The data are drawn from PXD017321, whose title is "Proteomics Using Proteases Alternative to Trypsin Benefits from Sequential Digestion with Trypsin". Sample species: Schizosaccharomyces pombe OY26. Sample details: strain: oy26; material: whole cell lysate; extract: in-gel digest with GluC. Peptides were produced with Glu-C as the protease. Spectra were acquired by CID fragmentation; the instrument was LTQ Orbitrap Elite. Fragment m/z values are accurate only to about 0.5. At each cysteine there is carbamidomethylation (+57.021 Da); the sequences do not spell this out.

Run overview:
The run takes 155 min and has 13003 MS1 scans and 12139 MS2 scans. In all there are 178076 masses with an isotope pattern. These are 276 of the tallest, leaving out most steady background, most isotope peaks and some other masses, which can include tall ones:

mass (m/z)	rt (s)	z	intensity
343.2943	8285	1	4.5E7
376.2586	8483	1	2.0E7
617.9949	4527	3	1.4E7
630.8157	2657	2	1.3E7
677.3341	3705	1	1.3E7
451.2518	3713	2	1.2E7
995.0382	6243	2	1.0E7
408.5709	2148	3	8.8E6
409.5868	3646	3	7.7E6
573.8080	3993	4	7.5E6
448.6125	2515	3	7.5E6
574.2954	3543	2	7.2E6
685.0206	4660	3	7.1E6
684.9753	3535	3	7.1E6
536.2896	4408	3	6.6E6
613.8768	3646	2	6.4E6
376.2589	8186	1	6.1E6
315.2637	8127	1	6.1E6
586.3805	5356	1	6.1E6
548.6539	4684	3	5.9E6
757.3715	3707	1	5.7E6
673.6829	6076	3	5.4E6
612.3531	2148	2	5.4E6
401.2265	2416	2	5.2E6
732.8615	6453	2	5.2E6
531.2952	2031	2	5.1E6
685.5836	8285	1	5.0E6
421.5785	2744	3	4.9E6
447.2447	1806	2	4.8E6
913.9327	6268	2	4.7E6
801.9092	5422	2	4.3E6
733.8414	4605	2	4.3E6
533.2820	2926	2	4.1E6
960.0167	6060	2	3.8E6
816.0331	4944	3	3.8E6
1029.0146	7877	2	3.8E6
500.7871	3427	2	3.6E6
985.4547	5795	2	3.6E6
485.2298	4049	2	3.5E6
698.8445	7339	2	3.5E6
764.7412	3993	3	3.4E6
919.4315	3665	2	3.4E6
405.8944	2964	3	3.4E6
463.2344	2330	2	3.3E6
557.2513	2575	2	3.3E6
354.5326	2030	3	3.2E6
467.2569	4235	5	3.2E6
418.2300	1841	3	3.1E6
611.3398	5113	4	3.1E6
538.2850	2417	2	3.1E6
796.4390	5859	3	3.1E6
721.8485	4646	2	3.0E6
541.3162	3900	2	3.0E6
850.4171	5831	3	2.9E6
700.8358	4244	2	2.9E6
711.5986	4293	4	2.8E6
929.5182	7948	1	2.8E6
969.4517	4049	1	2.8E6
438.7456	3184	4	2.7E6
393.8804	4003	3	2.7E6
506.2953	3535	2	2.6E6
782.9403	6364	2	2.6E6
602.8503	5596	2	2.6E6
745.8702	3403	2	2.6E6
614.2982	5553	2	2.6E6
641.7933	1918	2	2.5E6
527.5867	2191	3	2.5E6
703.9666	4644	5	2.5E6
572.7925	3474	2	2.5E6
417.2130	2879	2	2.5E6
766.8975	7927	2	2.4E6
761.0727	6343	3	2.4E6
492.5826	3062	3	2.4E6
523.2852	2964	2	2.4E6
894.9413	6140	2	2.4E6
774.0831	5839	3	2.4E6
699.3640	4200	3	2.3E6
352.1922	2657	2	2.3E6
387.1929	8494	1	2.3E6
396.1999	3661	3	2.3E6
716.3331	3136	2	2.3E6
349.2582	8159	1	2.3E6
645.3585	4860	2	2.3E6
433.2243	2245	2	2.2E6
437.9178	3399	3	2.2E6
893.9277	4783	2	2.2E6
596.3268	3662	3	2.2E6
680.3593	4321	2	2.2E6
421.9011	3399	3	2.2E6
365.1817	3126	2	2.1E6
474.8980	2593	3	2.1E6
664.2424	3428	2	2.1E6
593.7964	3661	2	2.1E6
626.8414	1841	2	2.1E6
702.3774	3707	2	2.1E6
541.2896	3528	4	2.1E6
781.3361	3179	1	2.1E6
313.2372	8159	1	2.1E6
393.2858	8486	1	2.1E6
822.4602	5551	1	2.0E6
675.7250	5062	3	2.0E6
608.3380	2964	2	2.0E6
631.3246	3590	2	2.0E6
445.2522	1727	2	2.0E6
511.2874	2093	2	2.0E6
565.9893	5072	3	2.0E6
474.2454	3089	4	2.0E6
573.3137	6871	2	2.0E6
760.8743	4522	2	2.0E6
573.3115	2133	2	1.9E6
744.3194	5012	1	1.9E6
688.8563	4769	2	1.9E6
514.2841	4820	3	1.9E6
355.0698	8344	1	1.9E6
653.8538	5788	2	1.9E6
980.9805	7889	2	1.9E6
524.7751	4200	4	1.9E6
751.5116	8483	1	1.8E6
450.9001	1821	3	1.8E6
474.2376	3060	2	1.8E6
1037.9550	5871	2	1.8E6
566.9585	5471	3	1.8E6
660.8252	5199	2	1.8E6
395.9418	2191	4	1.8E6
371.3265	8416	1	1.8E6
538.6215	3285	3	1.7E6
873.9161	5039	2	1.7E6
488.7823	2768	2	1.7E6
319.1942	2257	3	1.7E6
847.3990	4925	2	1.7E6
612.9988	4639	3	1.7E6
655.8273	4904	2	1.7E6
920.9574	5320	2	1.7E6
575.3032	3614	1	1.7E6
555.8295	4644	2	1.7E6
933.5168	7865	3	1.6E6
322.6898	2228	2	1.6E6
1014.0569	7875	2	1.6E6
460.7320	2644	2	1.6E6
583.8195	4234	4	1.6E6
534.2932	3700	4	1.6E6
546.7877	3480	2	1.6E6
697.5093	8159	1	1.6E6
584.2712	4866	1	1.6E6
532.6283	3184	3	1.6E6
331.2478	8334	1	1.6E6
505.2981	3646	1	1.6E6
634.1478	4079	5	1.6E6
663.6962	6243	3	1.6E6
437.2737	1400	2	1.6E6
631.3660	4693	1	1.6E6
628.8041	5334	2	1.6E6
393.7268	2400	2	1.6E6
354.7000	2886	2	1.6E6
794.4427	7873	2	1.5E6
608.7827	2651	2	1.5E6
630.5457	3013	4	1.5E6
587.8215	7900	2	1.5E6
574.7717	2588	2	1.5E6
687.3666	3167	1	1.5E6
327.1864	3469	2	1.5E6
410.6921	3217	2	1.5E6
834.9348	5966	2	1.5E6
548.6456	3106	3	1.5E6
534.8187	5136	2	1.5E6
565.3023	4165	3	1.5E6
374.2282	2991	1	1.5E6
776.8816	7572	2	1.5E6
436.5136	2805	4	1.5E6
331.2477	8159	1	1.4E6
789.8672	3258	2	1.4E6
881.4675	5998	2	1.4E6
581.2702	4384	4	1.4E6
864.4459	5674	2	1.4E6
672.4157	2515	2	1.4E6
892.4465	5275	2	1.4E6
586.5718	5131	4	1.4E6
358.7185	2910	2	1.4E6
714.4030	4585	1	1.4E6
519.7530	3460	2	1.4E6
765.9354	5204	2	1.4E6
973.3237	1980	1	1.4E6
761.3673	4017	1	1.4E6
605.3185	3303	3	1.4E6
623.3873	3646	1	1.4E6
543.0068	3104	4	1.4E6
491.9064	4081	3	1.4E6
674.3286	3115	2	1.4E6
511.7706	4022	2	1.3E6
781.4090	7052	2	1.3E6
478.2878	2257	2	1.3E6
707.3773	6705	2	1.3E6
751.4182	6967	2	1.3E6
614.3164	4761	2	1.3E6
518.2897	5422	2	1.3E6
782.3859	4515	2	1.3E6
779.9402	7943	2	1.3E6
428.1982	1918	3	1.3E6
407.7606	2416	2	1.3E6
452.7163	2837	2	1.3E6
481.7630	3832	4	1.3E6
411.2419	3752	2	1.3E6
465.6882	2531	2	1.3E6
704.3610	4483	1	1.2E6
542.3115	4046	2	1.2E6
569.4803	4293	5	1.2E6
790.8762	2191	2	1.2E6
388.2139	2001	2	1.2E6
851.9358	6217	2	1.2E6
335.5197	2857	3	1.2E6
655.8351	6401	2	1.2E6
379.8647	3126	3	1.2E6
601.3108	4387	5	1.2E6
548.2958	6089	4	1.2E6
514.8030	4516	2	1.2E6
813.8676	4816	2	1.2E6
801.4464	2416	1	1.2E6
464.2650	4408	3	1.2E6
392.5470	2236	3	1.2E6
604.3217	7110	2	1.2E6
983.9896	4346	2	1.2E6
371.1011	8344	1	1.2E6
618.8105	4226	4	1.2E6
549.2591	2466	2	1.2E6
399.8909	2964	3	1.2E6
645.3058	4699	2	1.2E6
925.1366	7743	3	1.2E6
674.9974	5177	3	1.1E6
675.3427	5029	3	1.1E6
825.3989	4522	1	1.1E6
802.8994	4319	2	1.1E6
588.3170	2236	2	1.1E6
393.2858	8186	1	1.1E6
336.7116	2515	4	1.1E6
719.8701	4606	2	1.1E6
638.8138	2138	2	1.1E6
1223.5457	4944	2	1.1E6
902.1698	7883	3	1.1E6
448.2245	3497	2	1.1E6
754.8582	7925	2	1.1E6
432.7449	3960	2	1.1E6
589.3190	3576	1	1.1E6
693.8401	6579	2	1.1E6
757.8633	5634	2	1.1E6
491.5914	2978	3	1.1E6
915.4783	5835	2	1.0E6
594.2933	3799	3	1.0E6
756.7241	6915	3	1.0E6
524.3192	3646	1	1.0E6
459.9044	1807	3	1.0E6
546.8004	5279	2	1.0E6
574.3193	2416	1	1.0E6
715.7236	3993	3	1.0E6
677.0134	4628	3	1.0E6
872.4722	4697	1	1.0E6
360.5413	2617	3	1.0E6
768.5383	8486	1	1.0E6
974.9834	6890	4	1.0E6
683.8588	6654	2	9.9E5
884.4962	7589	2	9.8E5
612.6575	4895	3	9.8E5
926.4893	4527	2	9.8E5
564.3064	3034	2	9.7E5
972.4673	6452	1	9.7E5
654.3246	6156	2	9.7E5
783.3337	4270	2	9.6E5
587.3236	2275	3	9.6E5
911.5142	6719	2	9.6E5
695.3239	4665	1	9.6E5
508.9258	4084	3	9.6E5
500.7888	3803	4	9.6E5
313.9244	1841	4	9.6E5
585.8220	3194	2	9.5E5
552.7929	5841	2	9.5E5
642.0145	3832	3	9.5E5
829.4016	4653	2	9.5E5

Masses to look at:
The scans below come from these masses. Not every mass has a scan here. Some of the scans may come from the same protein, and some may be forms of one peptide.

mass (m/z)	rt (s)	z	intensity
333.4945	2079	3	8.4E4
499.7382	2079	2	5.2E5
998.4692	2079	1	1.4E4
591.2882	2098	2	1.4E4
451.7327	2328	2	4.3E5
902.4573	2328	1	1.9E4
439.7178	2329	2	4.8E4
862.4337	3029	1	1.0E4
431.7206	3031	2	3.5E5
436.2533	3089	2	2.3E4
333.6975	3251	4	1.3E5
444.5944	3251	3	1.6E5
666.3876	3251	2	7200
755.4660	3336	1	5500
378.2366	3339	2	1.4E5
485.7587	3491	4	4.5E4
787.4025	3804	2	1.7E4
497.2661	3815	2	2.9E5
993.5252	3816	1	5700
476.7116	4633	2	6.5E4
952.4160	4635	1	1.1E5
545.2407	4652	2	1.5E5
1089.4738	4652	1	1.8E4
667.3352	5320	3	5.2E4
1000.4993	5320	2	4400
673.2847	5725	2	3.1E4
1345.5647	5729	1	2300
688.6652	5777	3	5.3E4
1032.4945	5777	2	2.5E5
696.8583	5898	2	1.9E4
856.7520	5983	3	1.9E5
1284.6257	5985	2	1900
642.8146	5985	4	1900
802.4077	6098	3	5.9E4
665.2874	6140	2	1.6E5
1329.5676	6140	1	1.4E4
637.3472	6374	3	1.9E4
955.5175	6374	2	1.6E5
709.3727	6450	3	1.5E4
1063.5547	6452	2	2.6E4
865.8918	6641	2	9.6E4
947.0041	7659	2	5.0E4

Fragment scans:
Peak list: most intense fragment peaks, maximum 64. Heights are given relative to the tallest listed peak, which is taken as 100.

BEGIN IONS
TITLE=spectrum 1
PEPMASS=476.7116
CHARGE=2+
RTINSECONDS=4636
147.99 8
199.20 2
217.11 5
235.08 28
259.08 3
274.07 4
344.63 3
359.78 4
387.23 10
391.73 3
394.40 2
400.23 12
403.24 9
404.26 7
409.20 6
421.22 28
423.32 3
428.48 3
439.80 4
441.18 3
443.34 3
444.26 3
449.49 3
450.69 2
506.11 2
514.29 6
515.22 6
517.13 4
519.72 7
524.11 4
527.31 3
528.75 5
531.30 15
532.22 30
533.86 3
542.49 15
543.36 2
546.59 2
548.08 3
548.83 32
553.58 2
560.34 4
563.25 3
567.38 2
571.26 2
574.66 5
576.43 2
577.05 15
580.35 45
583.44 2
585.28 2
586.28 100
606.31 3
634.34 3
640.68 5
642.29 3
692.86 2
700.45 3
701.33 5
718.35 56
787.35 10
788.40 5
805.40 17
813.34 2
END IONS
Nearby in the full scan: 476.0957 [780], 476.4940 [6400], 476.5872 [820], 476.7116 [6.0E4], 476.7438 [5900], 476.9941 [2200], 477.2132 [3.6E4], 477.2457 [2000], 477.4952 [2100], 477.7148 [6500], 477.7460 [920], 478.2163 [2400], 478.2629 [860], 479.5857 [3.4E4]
Best match: QFQGAWSE
Confidence: 99%
Lower-ranked matches: none in contention
Assignments: 147.99 (y1), 217.11 (y2-H2O), 235.08 (y2), 259.08 (b2-NH3), 387.23 (b3-NH3), 403.24 (y3-H2O), 421.22 (y3), 444.26 (b4-NH3), 514.29 (b5-H2O), 515.22 (b5-NH3), 531.30 (y5-H2O), 532.22 (b5), 701.33 (b6-NH3), 718.35 (b6), 787.35 (b7-H2O), 805.40 (b7)

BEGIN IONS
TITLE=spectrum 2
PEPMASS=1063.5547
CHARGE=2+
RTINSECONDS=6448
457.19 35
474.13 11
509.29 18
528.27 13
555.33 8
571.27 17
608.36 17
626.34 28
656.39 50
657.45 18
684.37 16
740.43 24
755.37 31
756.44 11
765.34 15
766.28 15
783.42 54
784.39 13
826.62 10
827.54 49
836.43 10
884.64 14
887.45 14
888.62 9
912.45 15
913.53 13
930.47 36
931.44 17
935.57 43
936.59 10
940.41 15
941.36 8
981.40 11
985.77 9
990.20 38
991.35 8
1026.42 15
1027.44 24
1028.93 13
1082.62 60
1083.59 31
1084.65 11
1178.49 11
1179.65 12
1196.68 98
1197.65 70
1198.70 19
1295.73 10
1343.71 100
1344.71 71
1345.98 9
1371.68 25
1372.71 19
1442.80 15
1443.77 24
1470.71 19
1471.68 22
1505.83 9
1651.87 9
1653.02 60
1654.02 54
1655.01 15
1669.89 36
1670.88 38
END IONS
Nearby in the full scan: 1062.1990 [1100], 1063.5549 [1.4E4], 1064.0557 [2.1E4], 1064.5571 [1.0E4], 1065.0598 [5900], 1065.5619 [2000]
Best match: SEQEPLVFNPTEVKAPLVE
Confidence: 99%
Lower-ranked matches: none in contention
Assignments: 457.19 (y4 or b4-NH3), 474.13 (b4), 528.27 (y5), 571.27 (b5), 656.39 (y6), 657.45 (y6 iso1), 684.37 (b6), 755.37 (y7 or a7), 765.34 (b7-H2O), 783.42 (b7), 784.39 (b7 iso1), 884.64 (y8), 912.45 (b8-H2O), 930.47 (b8), 931.44 (b8 iso1), 990.20 (b18^2), 1026.42 (b9-H2O), 1027.44 (b9-NH3), 1082.62 (y10), 1083.59 (y10 iso1), 1179.65 (y11-NH3), 1196.68 (y11), 1197.65 (y11 iso1), 1343.71 (y12), 1344.71 (y12 iso1), 1371.68 (b12), 1372.71 (b12 iso1), 1442.80 (y13), 1470.71 (b13), 1471.68 (b13 iso1), 1651.87 (b15-H2O), 1653.02 (y15), 1654.02 (y15 iso1), 1669.89 (b15), 1670.88 (b15 iso1)

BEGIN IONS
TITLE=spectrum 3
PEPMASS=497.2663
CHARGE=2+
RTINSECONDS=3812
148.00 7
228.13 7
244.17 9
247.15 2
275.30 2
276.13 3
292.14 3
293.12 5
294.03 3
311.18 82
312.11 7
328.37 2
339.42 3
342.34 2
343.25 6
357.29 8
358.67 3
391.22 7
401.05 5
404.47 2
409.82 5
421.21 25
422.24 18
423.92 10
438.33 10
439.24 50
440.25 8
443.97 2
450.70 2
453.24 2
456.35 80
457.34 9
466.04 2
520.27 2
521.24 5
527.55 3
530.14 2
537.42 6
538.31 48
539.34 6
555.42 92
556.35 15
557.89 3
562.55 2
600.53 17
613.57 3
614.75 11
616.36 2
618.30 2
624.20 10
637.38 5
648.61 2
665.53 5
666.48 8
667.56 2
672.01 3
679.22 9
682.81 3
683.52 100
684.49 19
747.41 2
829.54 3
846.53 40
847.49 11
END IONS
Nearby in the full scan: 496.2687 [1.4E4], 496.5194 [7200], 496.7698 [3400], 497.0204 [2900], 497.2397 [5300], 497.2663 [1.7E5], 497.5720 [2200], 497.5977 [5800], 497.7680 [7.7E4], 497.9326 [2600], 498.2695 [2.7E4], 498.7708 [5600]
Best match: KDLVVQYE
Confidence: 99%
Lower-ranked matches: none in contention
Assignments: 148.00 (y1), 244.17 (b2), 293.12 (y2-H2O), 311.18 (y2), 357.29 (b3), 421.21 (y3-H2O), 423.92 (b7^2), 438.33 (b4-H2O), 439.24 (y3), 440.25 (y3 iso1), 456.35 (b4), 457.34 (b4 iso1), 520.27 (y4-H2O), 521.24 (y4-NH3), 537.42 (b5-H2O), 538.31 (y4), 539.34 (y4 iso1), 555.42 (b5), 556.35 (b5 iso1), 637.38 (y5), 665.53 (b6-H2O), 666.48 (b6-NH3), 667.56 (b6-NH3 iso1), 683.52 (b6), 684.49 (b6 iso1), 829.54 (b7-NH3), 846.53 (b7)

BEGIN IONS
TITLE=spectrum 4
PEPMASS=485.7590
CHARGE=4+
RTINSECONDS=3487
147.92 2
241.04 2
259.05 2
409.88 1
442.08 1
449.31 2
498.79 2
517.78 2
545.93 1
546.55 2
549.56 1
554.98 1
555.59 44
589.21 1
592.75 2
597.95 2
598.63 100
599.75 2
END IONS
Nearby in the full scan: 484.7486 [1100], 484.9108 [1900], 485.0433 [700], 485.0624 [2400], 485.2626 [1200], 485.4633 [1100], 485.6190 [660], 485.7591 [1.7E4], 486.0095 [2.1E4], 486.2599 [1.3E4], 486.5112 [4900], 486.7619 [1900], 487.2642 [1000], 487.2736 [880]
Best match: RWIPSHAKRFVN(+0.98)GIEE
Confidence: 70%
Lower-ranked matches: something else (30%)
Assignments: 517.78 (b13^3), 555.59 (b14^3), 598.63 (b15^3)

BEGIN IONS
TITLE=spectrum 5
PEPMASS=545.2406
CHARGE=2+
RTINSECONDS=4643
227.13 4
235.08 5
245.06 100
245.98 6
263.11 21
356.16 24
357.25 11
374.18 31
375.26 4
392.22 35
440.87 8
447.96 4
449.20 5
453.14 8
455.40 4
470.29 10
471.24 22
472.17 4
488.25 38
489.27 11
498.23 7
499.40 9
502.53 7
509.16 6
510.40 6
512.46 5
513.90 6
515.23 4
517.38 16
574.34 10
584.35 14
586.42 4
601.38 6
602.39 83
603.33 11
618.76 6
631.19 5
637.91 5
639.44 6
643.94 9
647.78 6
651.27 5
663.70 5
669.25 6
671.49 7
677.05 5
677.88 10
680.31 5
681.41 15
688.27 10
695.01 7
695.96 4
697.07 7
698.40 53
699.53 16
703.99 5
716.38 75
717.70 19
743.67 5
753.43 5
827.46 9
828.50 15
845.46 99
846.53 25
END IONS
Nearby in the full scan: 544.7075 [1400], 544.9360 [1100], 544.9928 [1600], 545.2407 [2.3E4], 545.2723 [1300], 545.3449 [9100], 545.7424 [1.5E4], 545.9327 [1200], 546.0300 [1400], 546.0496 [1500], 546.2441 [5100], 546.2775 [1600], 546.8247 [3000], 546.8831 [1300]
Best match: FDEPINEPE
Confidence: 99%
Lower-ranked matches: none in contention
Assignments: 227.13 (y2-H2O), 235.08 (a2), 245.06 (y2 or b2-H2O), 263.11 (b2), 356.16 (y3-H2O), 374.18 (y3), 375.26 (y3 iso1), 392.22 (b3), 470.29 (y4-H2O), 471.24 (b4-H2O or y4-NH3), 488.25 (y4), 489.27 (b4), 574.34 (a5), 584.35 (b5-H2O or y5-NH3), 601.38 (y5), 602.39 (b5), 603.33 (b5 iso1), 680.31 (y6-H2O), 681.41 (y6-NH3), 698.40 (y6), 699.53 (y6 iso1), 716.38 (b6), 827.46 (y7), 845.46 (b7), 846.53 (b7 iso1)

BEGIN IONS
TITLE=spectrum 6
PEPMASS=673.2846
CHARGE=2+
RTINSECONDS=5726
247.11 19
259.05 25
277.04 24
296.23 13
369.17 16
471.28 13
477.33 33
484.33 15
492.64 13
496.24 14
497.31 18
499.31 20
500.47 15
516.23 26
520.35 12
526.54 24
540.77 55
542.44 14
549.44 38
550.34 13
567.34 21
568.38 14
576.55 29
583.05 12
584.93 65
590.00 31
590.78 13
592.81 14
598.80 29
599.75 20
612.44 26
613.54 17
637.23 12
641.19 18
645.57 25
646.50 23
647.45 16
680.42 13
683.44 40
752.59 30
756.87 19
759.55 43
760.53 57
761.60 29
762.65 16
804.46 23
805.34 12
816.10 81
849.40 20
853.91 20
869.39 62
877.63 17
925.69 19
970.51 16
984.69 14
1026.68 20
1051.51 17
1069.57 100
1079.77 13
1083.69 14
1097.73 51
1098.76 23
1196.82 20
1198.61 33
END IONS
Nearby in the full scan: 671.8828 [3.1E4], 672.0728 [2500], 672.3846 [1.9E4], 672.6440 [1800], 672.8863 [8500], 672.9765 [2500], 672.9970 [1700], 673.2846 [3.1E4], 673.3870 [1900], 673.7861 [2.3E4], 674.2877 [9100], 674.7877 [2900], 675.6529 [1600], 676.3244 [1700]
Best match: M(+15.99)SYVGEWTVEE
Confidence: 99%
Lower-ranked matches: none in contention
Assignments: 477.33 (y4), 497.31 (b4), 683.44 (b6), 849.40 (y7), 869.39 (b7), 970.51 (b8), 1051.51 (b9-H2O), 1069.57 (b9), 1198.61 (y10)

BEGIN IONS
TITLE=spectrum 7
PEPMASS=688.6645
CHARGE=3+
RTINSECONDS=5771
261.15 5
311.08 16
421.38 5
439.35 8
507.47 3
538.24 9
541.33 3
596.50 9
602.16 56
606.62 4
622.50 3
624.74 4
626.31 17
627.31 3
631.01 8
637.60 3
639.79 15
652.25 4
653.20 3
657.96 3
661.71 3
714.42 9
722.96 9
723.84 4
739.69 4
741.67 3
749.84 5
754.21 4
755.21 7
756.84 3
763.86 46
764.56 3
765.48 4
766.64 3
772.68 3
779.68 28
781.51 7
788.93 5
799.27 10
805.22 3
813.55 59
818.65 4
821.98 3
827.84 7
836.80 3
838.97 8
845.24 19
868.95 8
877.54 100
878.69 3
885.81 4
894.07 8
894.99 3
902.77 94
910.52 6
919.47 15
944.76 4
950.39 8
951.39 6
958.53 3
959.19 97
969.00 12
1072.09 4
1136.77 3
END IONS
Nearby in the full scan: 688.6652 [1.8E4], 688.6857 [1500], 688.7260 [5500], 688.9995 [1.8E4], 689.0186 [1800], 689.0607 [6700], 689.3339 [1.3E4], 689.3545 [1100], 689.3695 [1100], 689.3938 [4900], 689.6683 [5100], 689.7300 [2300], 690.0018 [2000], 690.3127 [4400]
Best match: FDEPINEPEKDLVVQYE
Confidence: 99%
Lower-ranked matches: none in contention
Assignments: 311.08 (y2), 538.24 (y4), 602.16 (b5), 657.96 (b11^2), 714.42 (b12^2), 722.96 (y12-H2O^2), 763.86 (b13^2), 779.68 (y13-H2O^2 or y13-NH3^2), 813.55 (b14^2), 845.24 (b7), 877.54 (b15^2), 959.19 (y16^2 or b16^2)

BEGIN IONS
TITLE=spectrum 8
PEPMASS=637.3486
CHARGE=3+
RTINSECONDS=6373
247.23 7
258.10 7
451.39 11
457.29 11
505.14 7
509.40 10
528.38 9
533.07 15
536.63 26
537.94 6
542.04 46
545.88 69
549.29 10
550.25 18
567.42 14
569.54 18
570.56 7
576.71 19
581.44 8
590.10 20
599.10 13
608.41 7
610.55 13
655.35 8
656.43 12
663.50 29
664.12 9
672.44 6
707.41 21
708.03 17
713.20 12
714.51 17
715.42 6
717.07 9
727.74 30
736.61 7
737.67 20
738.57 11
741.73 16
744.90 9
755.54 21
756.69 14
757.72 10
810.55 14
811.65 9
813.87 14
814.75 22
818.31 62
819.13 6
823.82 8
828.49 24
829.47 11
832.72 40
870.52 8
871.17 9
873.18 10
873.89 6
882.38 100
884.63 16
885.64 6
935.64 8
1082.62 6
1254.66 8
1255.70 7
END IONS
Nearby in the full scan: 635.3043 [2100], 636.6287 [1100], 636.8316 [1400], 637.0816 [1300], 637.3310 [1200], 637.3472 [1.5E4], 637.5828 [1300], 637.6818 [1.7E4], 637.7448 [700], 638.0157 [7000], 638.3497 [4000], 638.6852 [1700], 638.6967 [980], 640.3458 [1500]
Relative to scan 2, the neutral mass is about 216.07 Da lighter. Shared peaks include scan 2's y5, y6, y8 and y10. Shifted by that mass, divided by the ion's charge: that scan's b4 to 258.10 (b2 here), b7 to 567.42 (b5 here), b8 to 714.51 (b6 here), b13 to 1254.66 (b11 here), b18^2 to 882.38 (b16^2 here).
Best match: QEPLVFNPTEVKAPLVE
Confidence: 99%
Lower-ranked matches: none in contention
Assignments: 247.23 (y2), 258.10 (b2), 451.39 (b4-NH3), 457.29 (y4), 528.38 (y5), 533.07 (y10-H2O^2), 542.04 (y10^2), 549.29 (b5-H2O), 567.42 (b5), 569.54 (b10-H2O^2), 590.10 (y11-H2O^2), 599.10 (y11^2), 656.43 (y6), 663.50 (y12-H2O^2), 672.44 (y12^2), 714.51 (b6), 715.42 (b6 iso1), 727.74 (b13^2), 755.54 (y7), 810.55 (b7-H2O), 811.65 (b7-H2O iso1), 818.31 (y15-H2O^2), 828.49 (b7), 829.47 (b7 iso1), 832.72 (b15^2), 873.18 (b16-H2O^2), 882.38 (b16^2), 884.63 (y8), 885.64 (y8 iso1), 1082.62 (y10), 1254.66 (b11), 1255.70 (b11 iso1)

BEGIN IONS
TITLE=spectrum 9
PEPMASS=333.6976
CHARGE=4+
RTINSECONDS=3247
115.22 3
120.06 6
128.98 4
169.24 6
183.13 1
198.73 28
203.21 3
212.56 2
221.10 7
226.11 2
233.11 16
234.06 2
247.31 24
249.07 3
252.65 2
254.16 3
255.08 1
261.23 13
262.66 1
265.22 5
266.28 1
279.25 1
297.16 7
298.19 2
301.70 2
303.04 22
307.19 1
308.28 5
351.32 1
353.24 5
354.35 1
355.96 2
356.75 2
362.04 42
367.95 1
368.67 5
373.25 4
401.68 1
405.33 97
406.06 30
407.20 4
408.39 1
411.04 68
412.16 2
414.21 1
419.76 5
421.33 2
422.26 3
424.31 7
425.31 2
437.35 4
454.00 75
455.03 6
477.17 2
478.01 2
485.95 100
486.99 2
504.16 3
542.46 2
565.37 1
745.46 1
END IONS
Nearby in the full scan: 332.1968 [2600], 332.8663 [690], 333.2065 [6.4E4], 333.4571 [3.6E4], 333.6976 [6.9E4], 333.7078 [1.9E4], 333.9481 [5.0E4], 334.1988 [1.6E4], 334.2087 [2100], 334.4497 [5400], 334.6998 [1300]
Best match: TFLPKLKAERE
Confidence: 95%
Lower-ranked matches: none in contention
Assignments: 120.06 (imm F), 221.10 (a2), 249.07 (b2), 362.04 (y9^3 or b3), 373.25 (y6^2), 406.06 (b7-H2O^2), 411.04 (y10^3), 437.35 (y7^2), 485.95 (y8^2), 504.16 (y4), 542.46 (y9^2)

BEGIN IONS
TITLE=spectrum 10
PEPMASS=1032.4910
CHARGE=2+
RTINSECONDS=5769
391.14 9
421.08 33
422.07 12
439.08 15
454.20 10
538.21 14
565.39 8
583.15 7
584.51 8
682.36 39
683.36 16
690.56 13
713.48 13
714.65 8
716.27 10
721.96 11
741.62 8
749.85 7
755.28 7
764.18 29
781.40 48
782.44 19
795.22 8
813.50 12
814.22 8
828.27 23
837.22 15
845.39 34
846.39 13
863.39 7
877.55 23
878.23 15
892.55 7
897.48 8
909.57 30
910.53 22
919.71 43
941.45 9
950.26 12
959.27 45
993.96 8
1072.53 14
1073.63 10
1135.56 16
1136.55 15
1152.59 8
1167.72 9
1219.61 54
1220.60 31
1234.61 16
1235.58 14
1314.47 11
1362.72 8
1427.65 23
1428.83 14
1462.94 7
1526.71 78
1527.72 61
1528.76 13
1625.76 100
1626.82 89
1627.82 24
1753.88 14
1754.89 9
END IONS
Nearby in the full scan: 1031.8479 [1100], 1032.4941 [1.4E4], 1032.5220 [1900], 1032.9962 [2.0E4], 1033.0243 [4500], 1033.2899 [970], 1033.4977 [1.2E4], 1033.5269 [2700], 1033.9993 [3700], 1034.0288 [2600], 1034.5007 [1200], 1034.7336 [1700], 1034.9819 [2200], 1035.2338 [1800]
The same neutral mass as scan 7, in a different charge state and at about the same time. Recurring here: scan 7's b7, b14^2, b15^2 and y4.
Best match: FDEPINEPEKDLVVQYE
Confidence: 99%
Lower-ranked matches: none in contention
Assignments: 439.08 (y3), 538.21 (y4), 716.27 (b6), 813.50 (b14^2), 828.27 (b7-NH3), 837.22 (y14^2), 845.39 (b7), 846.39 (b7 iso1), 877.55 (b15^2), 892.55 (y15-H2O^2), 959.27 (y16^2 or b16^2), 1219.61 (y10), 1220.60 (y10 iso1), 1314.47 (b11), 1427.65 (b12), 1428.83 (b12 iso1), 1526.71 (b13), 1527.72 (b13 iso1), 1625.76 (b14), 1626.82 (b14 iso1), 1753.88 (b15), 1754.89 (b15 iso1)

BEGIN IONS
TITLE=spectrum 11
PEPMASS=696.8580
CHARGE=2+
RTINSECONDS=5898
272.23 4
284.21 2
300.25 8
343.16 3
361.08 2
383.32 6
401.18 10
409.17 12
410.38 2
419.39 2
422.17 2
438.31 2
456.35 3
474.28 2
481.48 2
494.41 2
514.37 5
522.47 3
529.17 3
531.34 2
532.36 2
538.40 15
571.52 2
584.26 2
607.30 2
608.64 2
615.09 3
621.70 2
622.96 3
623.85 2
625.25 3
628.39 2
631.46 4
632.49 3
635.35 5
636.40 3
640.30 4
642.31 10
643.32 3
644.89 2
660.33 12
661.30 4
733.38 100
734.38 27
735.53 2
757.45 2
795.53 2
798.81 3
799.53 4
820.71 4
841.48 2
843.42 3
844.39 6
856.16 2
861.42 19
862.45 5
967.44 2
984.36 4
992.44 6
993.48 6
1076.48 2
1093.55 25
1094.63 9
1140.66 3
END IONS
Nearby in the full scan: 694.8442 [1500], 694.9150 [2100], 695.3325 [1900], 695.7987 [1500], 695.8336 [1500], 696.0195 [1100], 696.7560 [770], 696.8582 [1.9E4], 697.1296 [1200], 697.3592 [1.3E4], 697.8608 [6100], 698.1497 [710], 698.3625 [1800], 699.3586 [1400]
Best match: LWTMQPNIRFS
Confidence: 99%
Lower-ranked matches: none in contention
Assignments: 272.23 (a2), 300.25 (b2), 383.32 (b3-H2O), 401.18 (b3), 409.17 (y3), 538.40 (y9-H2O^2), 640.30 (y10^2), 642.31 (b5-H2O), 660.33 (b5), 661.30 (b5 iso1), 733.38 (y6), 734.38 (y6 iso1), 757.45 (b6), 844.39 (y7-NH3), 861.42 (y7), 862.45 (y7 iso1), 967.44 (b8-NH3), 984.36 (b8), 992.44 (y8), 1076.48 (y9-NH3), 1093.55 (y9), 1094.63 (y9 iso1), 1140.66 (b9)

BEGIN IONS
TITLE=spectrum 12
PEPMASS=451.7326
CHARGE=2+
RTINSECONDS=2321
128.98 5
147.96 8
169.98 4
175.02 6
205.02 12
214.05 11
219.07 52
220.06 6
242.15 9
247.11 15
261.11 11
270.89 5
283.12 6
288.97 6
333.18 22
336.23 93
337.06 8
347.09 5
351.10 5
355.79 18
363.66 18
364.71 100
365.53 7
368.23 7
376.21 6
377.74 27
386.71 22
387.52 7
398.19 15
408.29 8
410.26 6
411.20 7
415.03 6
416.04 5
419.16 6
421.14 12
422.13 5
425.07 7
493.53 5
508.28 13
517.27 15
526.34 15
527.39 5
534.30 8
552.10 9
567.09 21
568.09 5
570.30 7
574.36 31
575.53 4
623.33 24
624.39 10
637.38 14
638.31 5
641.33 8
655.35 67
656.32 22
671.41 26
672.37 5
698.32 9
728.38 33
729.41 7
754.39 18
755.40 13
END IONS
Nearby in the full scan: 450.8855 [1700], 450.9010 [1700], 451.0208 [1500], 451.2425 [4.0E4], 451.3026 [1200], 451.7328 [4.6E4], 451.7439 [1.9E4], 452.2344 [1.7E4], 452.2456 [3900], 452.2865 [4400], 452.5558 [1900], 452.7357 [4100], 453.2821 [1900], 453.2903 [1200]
Best match: SSGPGALKGE
Confidence: 99%
Lower-ranked matches: none in contention
Assignments: 147.96 (y1), 175.02 (b2), 205.02 (y2), 214.05 (b3-H2O), 333.18 (y3), 336.23 (y7^2), 364.71 (y8^2), 368.23 (b5-H2O), 408.29 (y9^2), 517.27 (y5), 570.30 (b7), 574.36 (y6), 575.53 (y6 iso1), 671.41 (y7), 672.37 (y7 iso1), 698.32 (b8), 728.38 (y8), 729.41 (y8 iso1)

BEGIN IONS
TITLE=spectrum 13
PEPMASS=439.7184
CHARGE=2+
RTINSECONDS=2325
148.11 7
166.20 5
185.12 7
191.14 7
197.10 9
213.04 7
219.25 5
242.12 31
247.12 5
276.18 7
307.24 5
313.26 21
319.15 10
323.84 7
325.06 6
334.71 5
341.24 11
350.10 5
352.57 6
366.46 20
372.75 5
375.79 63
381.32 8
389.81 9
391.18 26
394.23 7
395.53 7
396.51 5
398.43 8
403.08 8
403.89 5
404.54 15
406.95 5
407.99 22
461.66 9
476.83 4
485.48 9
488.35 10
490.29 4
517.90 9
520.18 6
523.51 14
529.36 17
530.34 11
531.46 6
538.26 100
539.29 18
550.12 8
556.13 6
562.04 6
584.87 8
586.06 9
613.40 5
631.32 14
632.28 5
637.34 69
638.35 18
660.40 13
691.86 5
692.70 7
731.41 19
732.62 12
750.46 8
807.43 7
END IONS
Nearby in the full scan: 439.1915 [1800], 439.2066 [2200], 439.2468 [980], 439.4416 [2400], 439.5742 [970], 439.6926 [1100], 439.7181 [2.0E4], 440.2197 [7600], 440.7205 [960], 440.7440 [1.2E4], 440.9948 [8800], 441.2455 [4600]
Best match: AGLVM(+15.99)KDE
Confidence: 99%
Lower-ranked matches: none in contention
Assignments: 148.11 (y1), 242.12 (b3), 313.26 (a4), 319.15 (y5^2), 341.24 (b4), 375.79 (y6^2), 391.18 (y3), 488.35 (b5), 520.18 (y4-H2O), 538.26 (y4), 539.29 (y4 iso1), 637.34 (y5), 638.35 (y5 iso1), 731.41 (b7), 750.46 (y6), 807.43 (y7)

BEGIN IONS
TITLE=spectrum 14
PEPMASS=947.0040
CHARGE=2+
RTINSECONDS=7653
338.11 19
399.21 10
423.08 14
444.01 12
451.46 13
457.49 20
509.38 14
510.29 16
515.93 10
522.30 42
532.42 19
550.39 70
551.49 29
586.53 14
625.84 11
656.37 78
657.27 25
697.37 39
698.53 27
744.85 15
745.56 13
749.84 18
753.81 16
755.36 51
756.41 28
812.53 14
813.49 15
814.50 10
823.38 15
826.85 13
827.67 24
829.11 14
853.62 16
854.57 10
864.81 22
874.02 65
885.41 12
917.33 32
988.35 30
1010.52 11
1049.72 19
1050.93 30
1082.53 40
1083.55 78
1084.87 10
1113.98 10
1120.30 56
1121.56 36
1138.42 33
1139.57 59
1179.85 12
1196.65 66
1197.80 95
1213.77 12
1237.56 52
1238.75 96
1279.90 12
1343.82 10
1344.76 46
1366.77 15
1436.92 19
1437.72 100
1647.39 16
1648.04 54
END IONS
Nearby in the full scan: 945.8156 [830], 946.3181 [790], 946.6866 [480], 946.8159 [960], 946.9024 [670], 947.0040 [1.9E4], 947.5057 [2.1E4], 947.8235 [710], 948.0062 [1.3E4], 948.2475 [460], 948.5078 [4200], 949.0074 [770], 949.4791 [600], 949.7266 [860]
Against scan 8, this peptide measures about 17.03 Da lighter. Recurring here: that scan's y6, y7 and y10. Moved by the same mass: that scan's b5 to 550.39, b6 to 697.37, b11 to 1237.56.
Best match: (-17.03)-QEPLVFNPTEVKAPLVE
Confidence: 99%
Lower-ranked matches: none in contention
Assignments: 338.11 (b3), 510.29 (y5-H2O), 522.30 (a5), 550.39 (b5), 551.49 (b5 iso1), 656.37 (y6), 657.27 (y6 iso1), 697.37 (b6), 755.36 (y7), 756.41 (y7 iso1), 826.85 (y15^2), 1082.53 (y10), 1138.42 (b10), 1196.65 (y11), 1237.56 (b11), 1343.82 (y12)

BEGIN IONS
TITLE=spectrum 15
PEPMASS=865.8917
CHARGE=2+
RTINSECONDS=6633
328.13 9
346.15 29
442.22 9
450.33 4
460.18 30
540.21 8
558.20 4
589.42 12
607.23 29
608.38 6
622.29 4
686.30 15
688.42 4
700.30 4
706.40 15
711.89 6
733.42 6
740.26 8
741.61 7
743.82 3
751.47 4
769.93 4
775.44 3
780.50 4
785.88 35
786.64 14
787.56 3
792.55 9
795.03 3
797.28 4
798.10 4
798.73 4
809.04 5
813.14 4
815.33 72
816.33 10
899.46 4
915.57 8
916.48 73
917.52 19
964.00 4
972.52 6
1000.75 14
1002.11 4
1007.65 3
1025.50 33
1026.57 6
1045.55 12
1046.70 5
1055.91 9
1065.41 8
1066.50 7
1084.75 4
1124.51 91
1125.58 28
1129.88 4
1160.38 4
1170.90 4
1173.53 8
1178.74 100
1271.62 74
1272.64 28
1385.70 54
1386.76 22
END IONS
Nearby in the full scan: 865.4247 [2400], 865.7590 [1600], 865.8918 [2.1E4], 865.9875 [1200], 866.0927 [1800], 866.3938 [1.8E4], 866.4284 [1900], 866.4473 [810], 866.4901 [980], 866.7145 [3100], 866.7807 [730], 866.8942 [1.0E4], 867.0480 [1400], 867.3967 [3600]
Best match: DPESEQEPLVFNPTE
Confidence: 99%
Lower-ranked matches: none in contention
Assignments: 328.13 (y3-H2O), 346.15 (y3), 442.22 (y4-H2O), 460.18 (y4), 540.21 (b5-H2O), 558.20 (b5), 607.23 (y5), 608.38 (y5 iso1), 686.30 (b6), 688.42 (y6-H2O), 706.40 (y6), 797.28 (b7-H2O), 815.33 (b7), 816.33 (b7 iso1), 899.46 (y8-NH3), 916.48 (y8), 917.52 (y8 iso1), 1025.50 (b9), 1026.57 (b9 iso1), 1045.55 (y9), 1046.70 (y9 iso1), 1124.51 (b10), 1125.58 (b10 iso1), 1173.53 (y10), 1271.62 (b11), 1272.64 (b11 iso1), 1385.70 (b12), 1386.76 (b12 iso1)

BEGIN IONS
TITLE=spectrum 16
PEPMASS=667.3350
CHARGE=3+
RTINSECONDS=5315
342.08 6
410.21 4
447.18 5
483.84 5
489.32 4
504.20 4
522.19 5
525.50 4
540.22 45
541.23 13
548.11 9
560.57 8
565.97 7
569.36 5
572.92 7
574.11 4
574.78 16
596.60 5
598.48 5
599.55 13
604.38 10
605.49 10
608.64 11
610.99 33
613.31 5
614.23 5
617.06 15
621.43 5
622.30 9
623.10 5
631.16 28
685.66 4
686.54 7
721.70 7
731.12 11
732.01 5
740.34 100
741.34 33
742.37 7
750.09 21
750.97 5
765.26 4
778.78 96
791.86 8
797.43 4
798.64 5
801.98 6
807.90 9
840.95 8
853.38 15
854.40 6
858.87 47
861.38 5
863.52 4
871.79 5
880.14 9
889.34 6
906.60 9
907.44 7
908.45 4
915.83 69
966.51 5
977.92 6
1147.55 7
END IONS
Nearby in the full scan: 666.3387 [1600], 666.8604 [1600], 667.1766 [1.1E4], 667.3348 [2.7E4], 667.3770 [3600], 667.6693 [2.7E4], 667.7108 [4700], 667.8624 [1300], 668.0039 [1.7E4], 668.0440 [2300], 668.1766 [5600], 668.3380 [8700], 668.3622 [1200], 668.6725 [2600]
Best match: GLNCGGAYLKLLAEPTHGE
Confidence: 99%
Lower-ranked matches: none in contention
Assignments: 342.08 (y3), 483.84 (y9^2), 522.19 (y5-H2O), 540.22 (y5), 548.11 (y10^2), 574.78 (b11^2), 599.55 (b17^3), 604.38 (y11^2), 610.99 (y17^3), 613.31 (b7-NH3), 622.30 (b12-NH3^2 or b12-H2O^2), 631.16 (b12^2), 731.12 (b14^2), 740.34 (y7), 741.34 (y7 iso1), 750.09 (y14^2), 778.78 (y15^2), 853.38 (y8), 854.40 (y8 iso1), 858.87 (y16^2), 906.60 (b9 or y17-H2O^2), 915.83 (y17^2), 966.51 (y9), 1147.55 (b11)

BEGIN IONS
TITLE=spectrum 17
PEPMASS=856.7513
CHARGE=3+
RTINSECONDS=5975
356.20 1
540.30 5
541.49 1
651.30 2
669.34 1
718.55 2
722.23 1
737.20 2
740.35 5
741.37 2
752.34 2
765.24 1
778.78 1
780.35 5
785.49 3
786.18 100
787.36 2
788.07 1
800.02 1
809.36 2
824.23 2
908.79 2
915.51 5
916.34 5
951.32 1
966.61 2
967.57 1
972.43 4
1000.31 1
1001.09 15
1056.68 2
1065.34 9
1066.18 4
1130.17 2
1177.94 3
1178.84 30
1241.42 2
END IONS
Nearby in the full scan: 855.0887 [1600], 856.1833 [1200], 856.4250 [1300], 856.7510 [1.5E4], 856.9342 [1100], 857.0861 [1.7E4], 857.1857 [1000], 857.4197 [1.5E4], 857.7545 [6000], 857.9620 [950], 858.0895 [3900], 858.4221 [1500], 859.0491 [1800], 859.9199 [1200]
Best match: VNPEEGLNCGGAYLKLLAEPTHGE
Confidence: 90%
Lower-ranked matches: none in contention
Assignments: 540.30 (y5), 541.49 (y5 iso1), 740.35 (y7), 741.37 (y7 iso1), 786.18 (y22^3), 972.43 (y18^2), 1065.34 (y20^2), 1177.94 (y22^2)

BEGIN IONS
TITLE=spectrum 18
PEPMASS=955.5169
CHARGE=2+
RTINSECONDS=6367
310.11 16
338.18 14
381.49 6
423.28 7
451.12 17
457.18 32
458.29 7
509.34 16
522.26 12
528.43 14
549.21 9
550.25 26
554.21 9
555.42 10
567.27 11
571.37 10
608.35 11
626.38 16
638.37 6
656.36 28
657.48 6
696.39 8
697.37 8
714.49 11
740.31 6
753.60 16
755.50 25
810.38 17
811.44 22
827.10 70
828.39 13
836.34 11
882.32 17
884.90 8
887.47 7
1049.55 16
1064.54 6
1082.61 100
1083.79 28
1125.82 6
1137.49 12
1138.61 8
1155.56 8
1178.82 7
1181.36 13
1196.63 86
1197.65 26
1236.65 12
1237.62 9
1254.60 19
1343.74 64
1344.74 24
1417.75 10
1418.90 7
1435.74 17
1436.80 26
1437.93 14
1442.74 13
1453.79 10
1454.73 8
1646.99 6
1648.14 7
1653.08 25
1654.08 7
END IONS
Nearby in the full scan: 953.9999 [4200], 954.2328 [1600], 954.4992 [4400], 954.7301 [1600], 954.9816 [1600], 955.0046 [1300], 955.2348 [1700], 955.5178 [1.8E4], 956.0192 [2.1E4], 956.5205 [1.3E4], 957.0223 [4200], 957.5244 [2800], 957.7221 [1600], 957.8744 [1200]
The same neutral mass as scan 8, at another charge and at about the same time. Recurring here: scan 8's b6, b7, b11, y4, y5, y6, y7 and y10.
Best match: QEPLVFNPTEVKAPLVE
Confidence: 99%
Lower-ranked matches: none in contention
Assignments: 338.18 (b3-NH3), 451.12 (b4-NH3), 457.18 (y4), 458.29 (y4 iso1), 528.43 (y5), 549.21 (b5-H2O), 550.25 (b5-NH3), 567.27 (b5), 638.37 (y6-H2O), 656.36 (y6), 657.48 (y6 iso1), 696.39 (b6-H2O), 714.49 (b6), 755.50 (y7), 810.38 (b7-H2O), 811.44 (b7-NH3), 827.10 (y15^2), 828.39 (b7), 1064.54 (y10-H2O), 1082.61 (y10), 1083.79 (y10 iso1), 1137.49 (b10-H2O), 1155.56 (b10), 1196.63 (y11), 1197.65 (y11 iso1), 1236.65 (b11-H2O), 1254.60 (b11), 1343.74 (y12), 1344.74 (y12 iso1), 1435.74 (b13-H2O), 1436.80 (b13-NH3), 1437.93 (b13-NH3 iso1), 1442.74 (y13), 1453.79 (b13), 1454.73 (b13 iso1), 1646.99 (b15-NH3), 1648.14 (b15-NH3 iso1), 1653.08 (y15), 1654.08 (y15 iso1)

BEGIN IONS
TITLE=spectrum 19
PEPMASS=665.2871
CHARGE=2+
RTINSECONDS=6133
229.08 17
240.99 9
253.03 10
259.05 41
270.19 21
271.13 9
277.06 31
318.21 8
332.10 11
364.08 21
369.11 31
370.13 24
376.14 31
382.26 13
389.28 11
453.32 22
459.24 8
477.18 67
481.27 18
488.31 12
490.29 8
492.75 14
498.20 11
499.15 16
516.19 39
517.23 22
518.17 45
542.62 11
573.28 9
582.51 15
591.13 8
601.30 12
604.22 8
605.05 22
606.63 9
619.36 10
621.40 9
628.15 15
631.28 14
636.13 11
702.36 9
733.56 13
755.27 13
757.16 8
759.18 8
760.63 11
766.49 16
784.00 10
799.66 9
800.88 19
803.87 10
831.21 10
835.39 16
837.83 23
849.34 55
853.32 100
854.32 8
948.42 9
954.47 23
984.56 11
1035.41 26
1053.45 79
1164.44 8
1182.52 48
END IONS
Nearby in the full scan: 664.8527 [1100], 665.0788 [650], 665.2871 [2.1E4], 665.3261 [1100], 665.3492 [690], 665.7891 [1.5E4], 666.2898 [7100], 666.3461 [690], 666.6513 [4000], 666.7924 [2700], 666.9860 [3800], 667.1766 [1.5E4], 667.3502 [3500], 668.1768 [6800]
Compared with scan 6, the neutral mass is about 15.99 Da lighter. Recurring here: scan 6's y4 and y7. Shifted by that mass: scan 6's b4 to 481.27, b7 to 853.32, b8 to 954.47, b9 to 1053.45.
Best match: MSYVGEWTVEE
Confidence: 99%
Lower-ranked matches: none in contention
Assignments: 259.05 (y2-H2O), 277.06 (y2), 364.08 (b3-H2O), 376.14 (y3), 382.26 (b3), 459.24 (y4-H2O), 477.18 (y4), 481.27 (b4), 835.39 (b7-H2O), 849.34 (y7), 853.32 (b7), 854.32 (b7 iso1), 948.42 (y8), 954.47 (b8), 1035.41 (b9-H2O), 1053.45 (b9), 1164.44 (b10-H2O), 1182.52 (b10)

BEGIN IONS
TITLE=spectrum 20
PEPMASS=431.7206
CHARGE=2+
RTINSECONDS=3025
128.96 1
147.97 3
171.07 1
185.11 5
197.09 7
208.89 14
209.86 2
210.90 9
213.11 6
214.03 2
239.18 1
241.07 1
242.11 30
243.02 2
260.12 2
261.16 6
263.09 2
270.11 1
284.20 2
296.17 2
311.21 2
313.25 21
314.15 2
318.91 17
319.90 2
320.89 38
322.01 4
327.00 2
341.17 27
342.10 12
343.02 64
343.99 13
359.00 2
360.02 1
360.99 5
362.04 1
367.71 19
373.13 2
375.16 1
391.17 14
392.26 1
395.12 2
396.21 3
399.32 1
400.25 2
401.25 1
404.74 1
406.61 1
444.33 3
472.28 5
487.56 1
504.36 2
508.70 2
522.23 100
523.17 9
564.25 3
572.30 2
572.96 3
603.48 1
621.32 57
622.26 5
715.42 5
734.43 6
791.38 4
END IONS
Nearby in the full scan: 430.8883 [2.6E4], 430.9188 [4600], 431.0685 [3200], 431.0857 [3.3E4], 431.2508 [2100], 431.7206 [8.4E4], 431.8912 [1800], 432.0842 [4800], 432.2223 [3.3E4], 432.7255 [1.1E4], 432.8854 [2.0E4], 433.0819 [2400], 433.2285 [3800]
Against scan 13, this peptide measures about 16.00 Da lighter. The peaks in common include scan 13's b3, b4, y1 and y3. Moved by the same mass: scan 13's b5 to 472.28, b7 to 715.42, y4 to 522.23, y5 to 621.32, y6 to 734.43.
Best match: AGLVMKDE
Confidence: 99%
Lower-ranked matches: none in contention
Assignments: 147.97 (y1), 242.11 (b3), 263.09 (y2), 313.25 (a4), 341.17 (b4), 367.71 (y6^2), 391.17 (y3), 392.26 (y3 iso1), 396.21 (y7^2), 444.33 (a5), 472.28 (b5), 504.36 (y4-H2O), 522.23 (y4), 523.17 (y4 iso1), 621.32 (y5), 622.26 (y5 iso1), 715.42 (b7), 734.43 (y6), 791.38 (y7)

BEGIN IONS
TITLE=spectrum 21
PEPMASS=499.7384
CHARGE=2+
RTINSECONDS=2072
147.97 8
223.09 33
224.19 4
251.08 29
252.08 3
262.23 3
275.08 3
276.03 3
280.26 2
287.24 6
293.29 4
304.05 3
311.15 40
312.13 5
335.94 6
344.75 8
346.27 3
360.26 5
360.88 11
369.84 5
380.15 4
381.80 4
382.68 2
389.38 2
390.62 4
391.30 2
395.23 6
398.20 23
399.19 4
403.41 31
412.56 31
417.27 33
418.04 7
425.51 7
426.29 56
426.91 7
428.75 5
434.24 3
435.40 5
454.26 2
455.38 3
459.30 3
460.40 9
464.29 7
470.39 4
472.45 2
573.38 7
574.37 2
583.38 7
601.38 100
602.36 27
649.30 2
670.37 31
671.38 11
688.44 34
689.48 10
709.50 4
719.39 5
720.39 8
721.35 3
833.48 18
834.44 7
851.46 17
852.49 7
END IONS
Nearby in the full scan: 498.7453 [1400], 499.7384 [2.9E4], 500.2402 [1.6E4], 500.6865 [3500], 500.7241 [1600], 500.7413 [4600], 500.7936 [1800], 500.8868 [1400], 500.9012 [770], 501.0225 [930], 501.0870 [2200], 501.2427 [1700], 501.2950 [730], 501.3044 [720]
Best match: AAHHAISYE
Confidence: 99%
Lower-ranked matches: none in contention
Assignments: 262.23 (b3-H2O), 280.26 (b3), 311.15 (y2), 344.75 (b7^2), 380.15 (y3-H2O), 398.20 (y3), 417.27 (b4), 426.29 (b8^2), 428.75 (y7^2), 464.29 (y8^2), 573.38 (a6), 583.38 (b6-H2O), 601.38 (b6), 602.36 (b6 iso1), 670.37 (b7-H2O), 671.38 (b7-H2O iso1), 688.44 (b7), 689.48 (b7 iso1), 719.39 (y6), 833.48 (b8-H2O), 834.44 (b8-H2O iso1), 851.46 (b8), 852.49 (b8 iso1)

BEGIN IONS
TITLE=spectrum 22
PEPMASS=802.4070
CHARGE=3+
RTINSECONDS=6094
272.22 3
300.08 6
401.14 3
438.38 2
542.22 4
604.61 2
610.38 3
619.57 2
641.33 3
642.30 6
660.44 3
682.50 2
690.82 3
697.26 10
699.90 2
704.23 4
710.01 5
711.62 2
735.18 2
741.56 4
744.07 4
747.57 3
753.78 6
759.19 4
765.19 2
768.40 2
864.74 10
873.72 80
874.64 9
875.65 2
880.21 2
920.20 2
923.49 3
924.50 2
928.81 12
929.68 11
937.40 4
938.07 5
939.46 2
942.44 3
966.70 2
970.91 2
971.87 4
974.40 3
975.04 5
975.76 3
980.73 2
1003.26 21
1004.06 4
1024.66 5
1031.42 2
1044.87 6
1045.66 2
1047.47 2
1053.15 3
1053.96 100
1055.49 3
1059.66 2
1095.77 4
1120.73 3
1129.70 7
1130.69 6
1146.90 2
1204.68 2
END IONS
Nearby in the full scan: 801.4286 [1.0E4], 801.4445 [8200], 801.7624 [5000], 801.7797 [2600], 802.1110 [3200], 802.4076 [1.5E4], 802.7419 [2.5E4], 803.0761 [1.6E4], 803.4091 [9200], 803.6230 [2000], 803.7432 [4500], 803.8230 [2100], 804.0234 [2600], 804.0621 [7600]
Compared with scan 11, this peptide measures about 1012.50 Da heavier. The peaks in common include that scan's b2, b3 and b5.
Best match: LWTMQPNIRFSNIYVGHSIE
Confidence: 99%
Lower-ranked matches: none in contention
Assignments: 300.08 (b2), 401.14 (b3), 542.22 (y5), 641.33 (y6), 642.30 (b5-H2O), 660.44 (b5), 711.62 (y12^2), 864.74 (y15-H2O^2), 873.72 (y15^2), 928.81 (y16-H2O^2 or y16-NH3^2), 937.40 (y16^2), 1003.26 (y17^2), 1053.96 (y18^2), 1129.70 (b19^2)

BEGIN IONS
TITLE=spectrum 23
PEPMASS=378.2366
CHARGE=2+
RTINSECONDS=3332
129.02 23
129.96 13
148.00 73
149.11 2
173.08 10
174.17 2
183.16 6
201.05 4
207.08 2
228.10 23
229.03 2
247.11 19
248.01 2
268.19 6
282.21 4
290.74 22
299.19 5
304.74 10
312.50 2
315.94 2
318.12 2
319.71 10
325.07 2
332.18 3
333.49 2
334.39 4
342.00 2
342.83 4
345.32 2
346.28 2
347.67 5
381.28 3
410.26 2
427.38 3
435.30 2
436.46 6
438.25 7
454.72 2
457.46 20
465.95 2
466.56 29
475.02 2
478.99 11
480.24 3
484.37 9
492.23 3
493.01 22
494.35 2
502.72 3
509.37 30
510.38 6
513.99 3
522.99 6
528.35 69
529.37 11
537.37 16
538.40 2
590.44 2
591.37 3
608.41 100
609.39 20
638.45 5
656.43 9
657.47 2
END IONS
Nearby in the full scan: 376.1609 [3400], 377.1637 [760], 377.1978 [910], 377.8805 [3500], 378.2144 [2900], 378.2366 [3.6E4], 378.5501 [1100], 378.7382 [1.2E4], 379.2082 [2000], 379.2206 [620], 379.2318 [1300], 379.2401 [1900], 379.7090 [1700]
Relative to scan 18, the neutral mass is about 1154.56 Da lighter. The peaks in common include that scan's y5 and y6. Moved by the same mass: that scan's b13 to 299.19 (b3 here).
Best match: VKAPLVE
Confidence: 99%
Lower-ranked matches: none in contention
Assignments: 148.00 (y1), 228.10 (b2), 247.11 (y2), 282.21 (b3-NH3), 299.19 (b3), 304.74 (b6^2), 319.71 (y6-H2O^2), 492.23 (b5-NH3), 509.37 (b5), 528.35 (y5), 529.37 (y5 iso1), 590.44 (b6-H2O), 591.37 (b6-NH3), 608.41 (b6), 609.39 (b6 iso1), 638.45 (y6-H2O), 656.43 (y6), 657.47 (y6 iso1)

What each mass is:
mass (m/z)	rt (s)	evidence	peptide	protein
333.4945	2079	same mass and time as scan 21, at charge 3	AAHHAISYE	cal1
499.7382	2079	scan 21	AAHHAISYE	cal1
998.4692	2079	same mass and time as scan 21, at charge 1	AAHHAISYE	cal1
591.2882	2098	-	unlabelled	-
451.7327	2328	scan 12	SSGPGALKGE	cal1
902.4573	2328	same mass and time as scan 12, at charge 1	SSGPGALKGE	cal1
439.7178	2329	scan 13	AGLVM(+15.99)KDE	cal1
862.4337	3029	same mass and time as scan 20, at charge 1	AGLVMKDE	cal1
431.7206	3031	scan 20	AGLVMKDE	cal1
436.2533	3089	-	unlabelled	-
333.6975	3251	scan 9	TFLPKLKAERE	cal1
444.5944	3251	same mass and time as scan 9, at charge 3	TFLPKLKAERE	cal1
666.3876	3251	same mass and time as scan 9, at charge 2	TFLPKLKAERE	cal1
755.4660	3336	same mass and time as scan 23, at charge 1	VKAPLVE	cal1
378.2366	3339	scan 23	VKAPLVE	cal1
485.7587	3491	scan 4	RWIPSHAKRFVN(+0.98)GIEE (uncertain)	cal1, if the peptide is right
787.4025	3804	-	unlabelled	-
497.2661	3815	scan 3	KDLVVQYE	cal1
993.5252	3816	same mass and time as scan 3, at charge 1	KDLVVQYE	cal1
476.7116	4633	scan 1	QFQGAWSE	cal1
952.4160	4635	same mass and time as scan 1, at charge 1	QFQGAWSE	cal1
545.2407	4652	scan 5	FDEPINEPE	cal1
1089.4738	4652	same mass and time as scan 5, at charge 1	FDEPINEPE	cal1
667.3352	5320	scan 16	GLNCGGAYLKLLAEPTHGE	cal1
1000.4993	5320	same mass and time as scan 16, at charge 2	GLNCGGAYLKLLAEPTHGE	cal1
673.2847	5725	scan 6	M(+15.99)SYVGEWTVEE	cal1
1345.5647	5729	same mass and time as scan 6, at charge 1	M(+15.99)SYVGEWTVEE	cal1
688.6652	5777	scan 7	FDEPINEPEKDLVVQYE	cal1
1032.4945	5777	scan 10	FDEPINEPEKDLVVQYE	cal1
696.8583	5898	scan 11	LWTMQPNIRFS	cal1
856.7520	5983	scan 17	VNPEEGLNCGGAYLKLLAEPTHGE	cal1
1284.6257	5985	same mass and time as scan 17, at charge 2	VNPEEGLNCGGAYLKLLAEPTHGE	cal1
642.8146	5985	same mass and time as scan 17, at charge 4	VNPEEGLNCGGAYLKLLAEPTHGE	cal1
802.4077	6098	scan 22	LWTMQPNIRFSNIYVGHSIE	cal1
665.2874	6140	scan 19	MSYVGEWTVEE	cal1
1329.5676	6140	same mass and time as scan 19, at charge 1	MSYVGEWTVEE	cal1
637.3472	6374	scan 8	QEPLVFNPTEVKAPLVE	cal1
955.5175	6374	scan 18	QEPLVFNPTEVKAPLVE	cal1
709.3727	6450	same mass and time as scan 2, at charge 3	SEQEPLVFNPTEVKAPLVE	cal1
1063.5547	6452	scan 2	SEQEPLVFNPTEVKAPLVE	cal1
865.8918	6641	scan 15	DPESEQEPLVFNPTE	cal1
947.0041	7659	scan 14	(-17.03)-QEPLVFNPTEVKAPLVE	cal1

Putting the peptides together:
- Scans 1, 2, 3, 5, 6, 7, 8, 9, 10, 11, 12, 13, 14, 15, 16, 17, 18, 19, 20, 21, 22 and 23: 17 peptides of Calnexin homolog (cal1, P36581). These scans cover residues 23-52, 69-147, 392-411 and 420-430 of its 560 residues. Scan 4 may belong here too.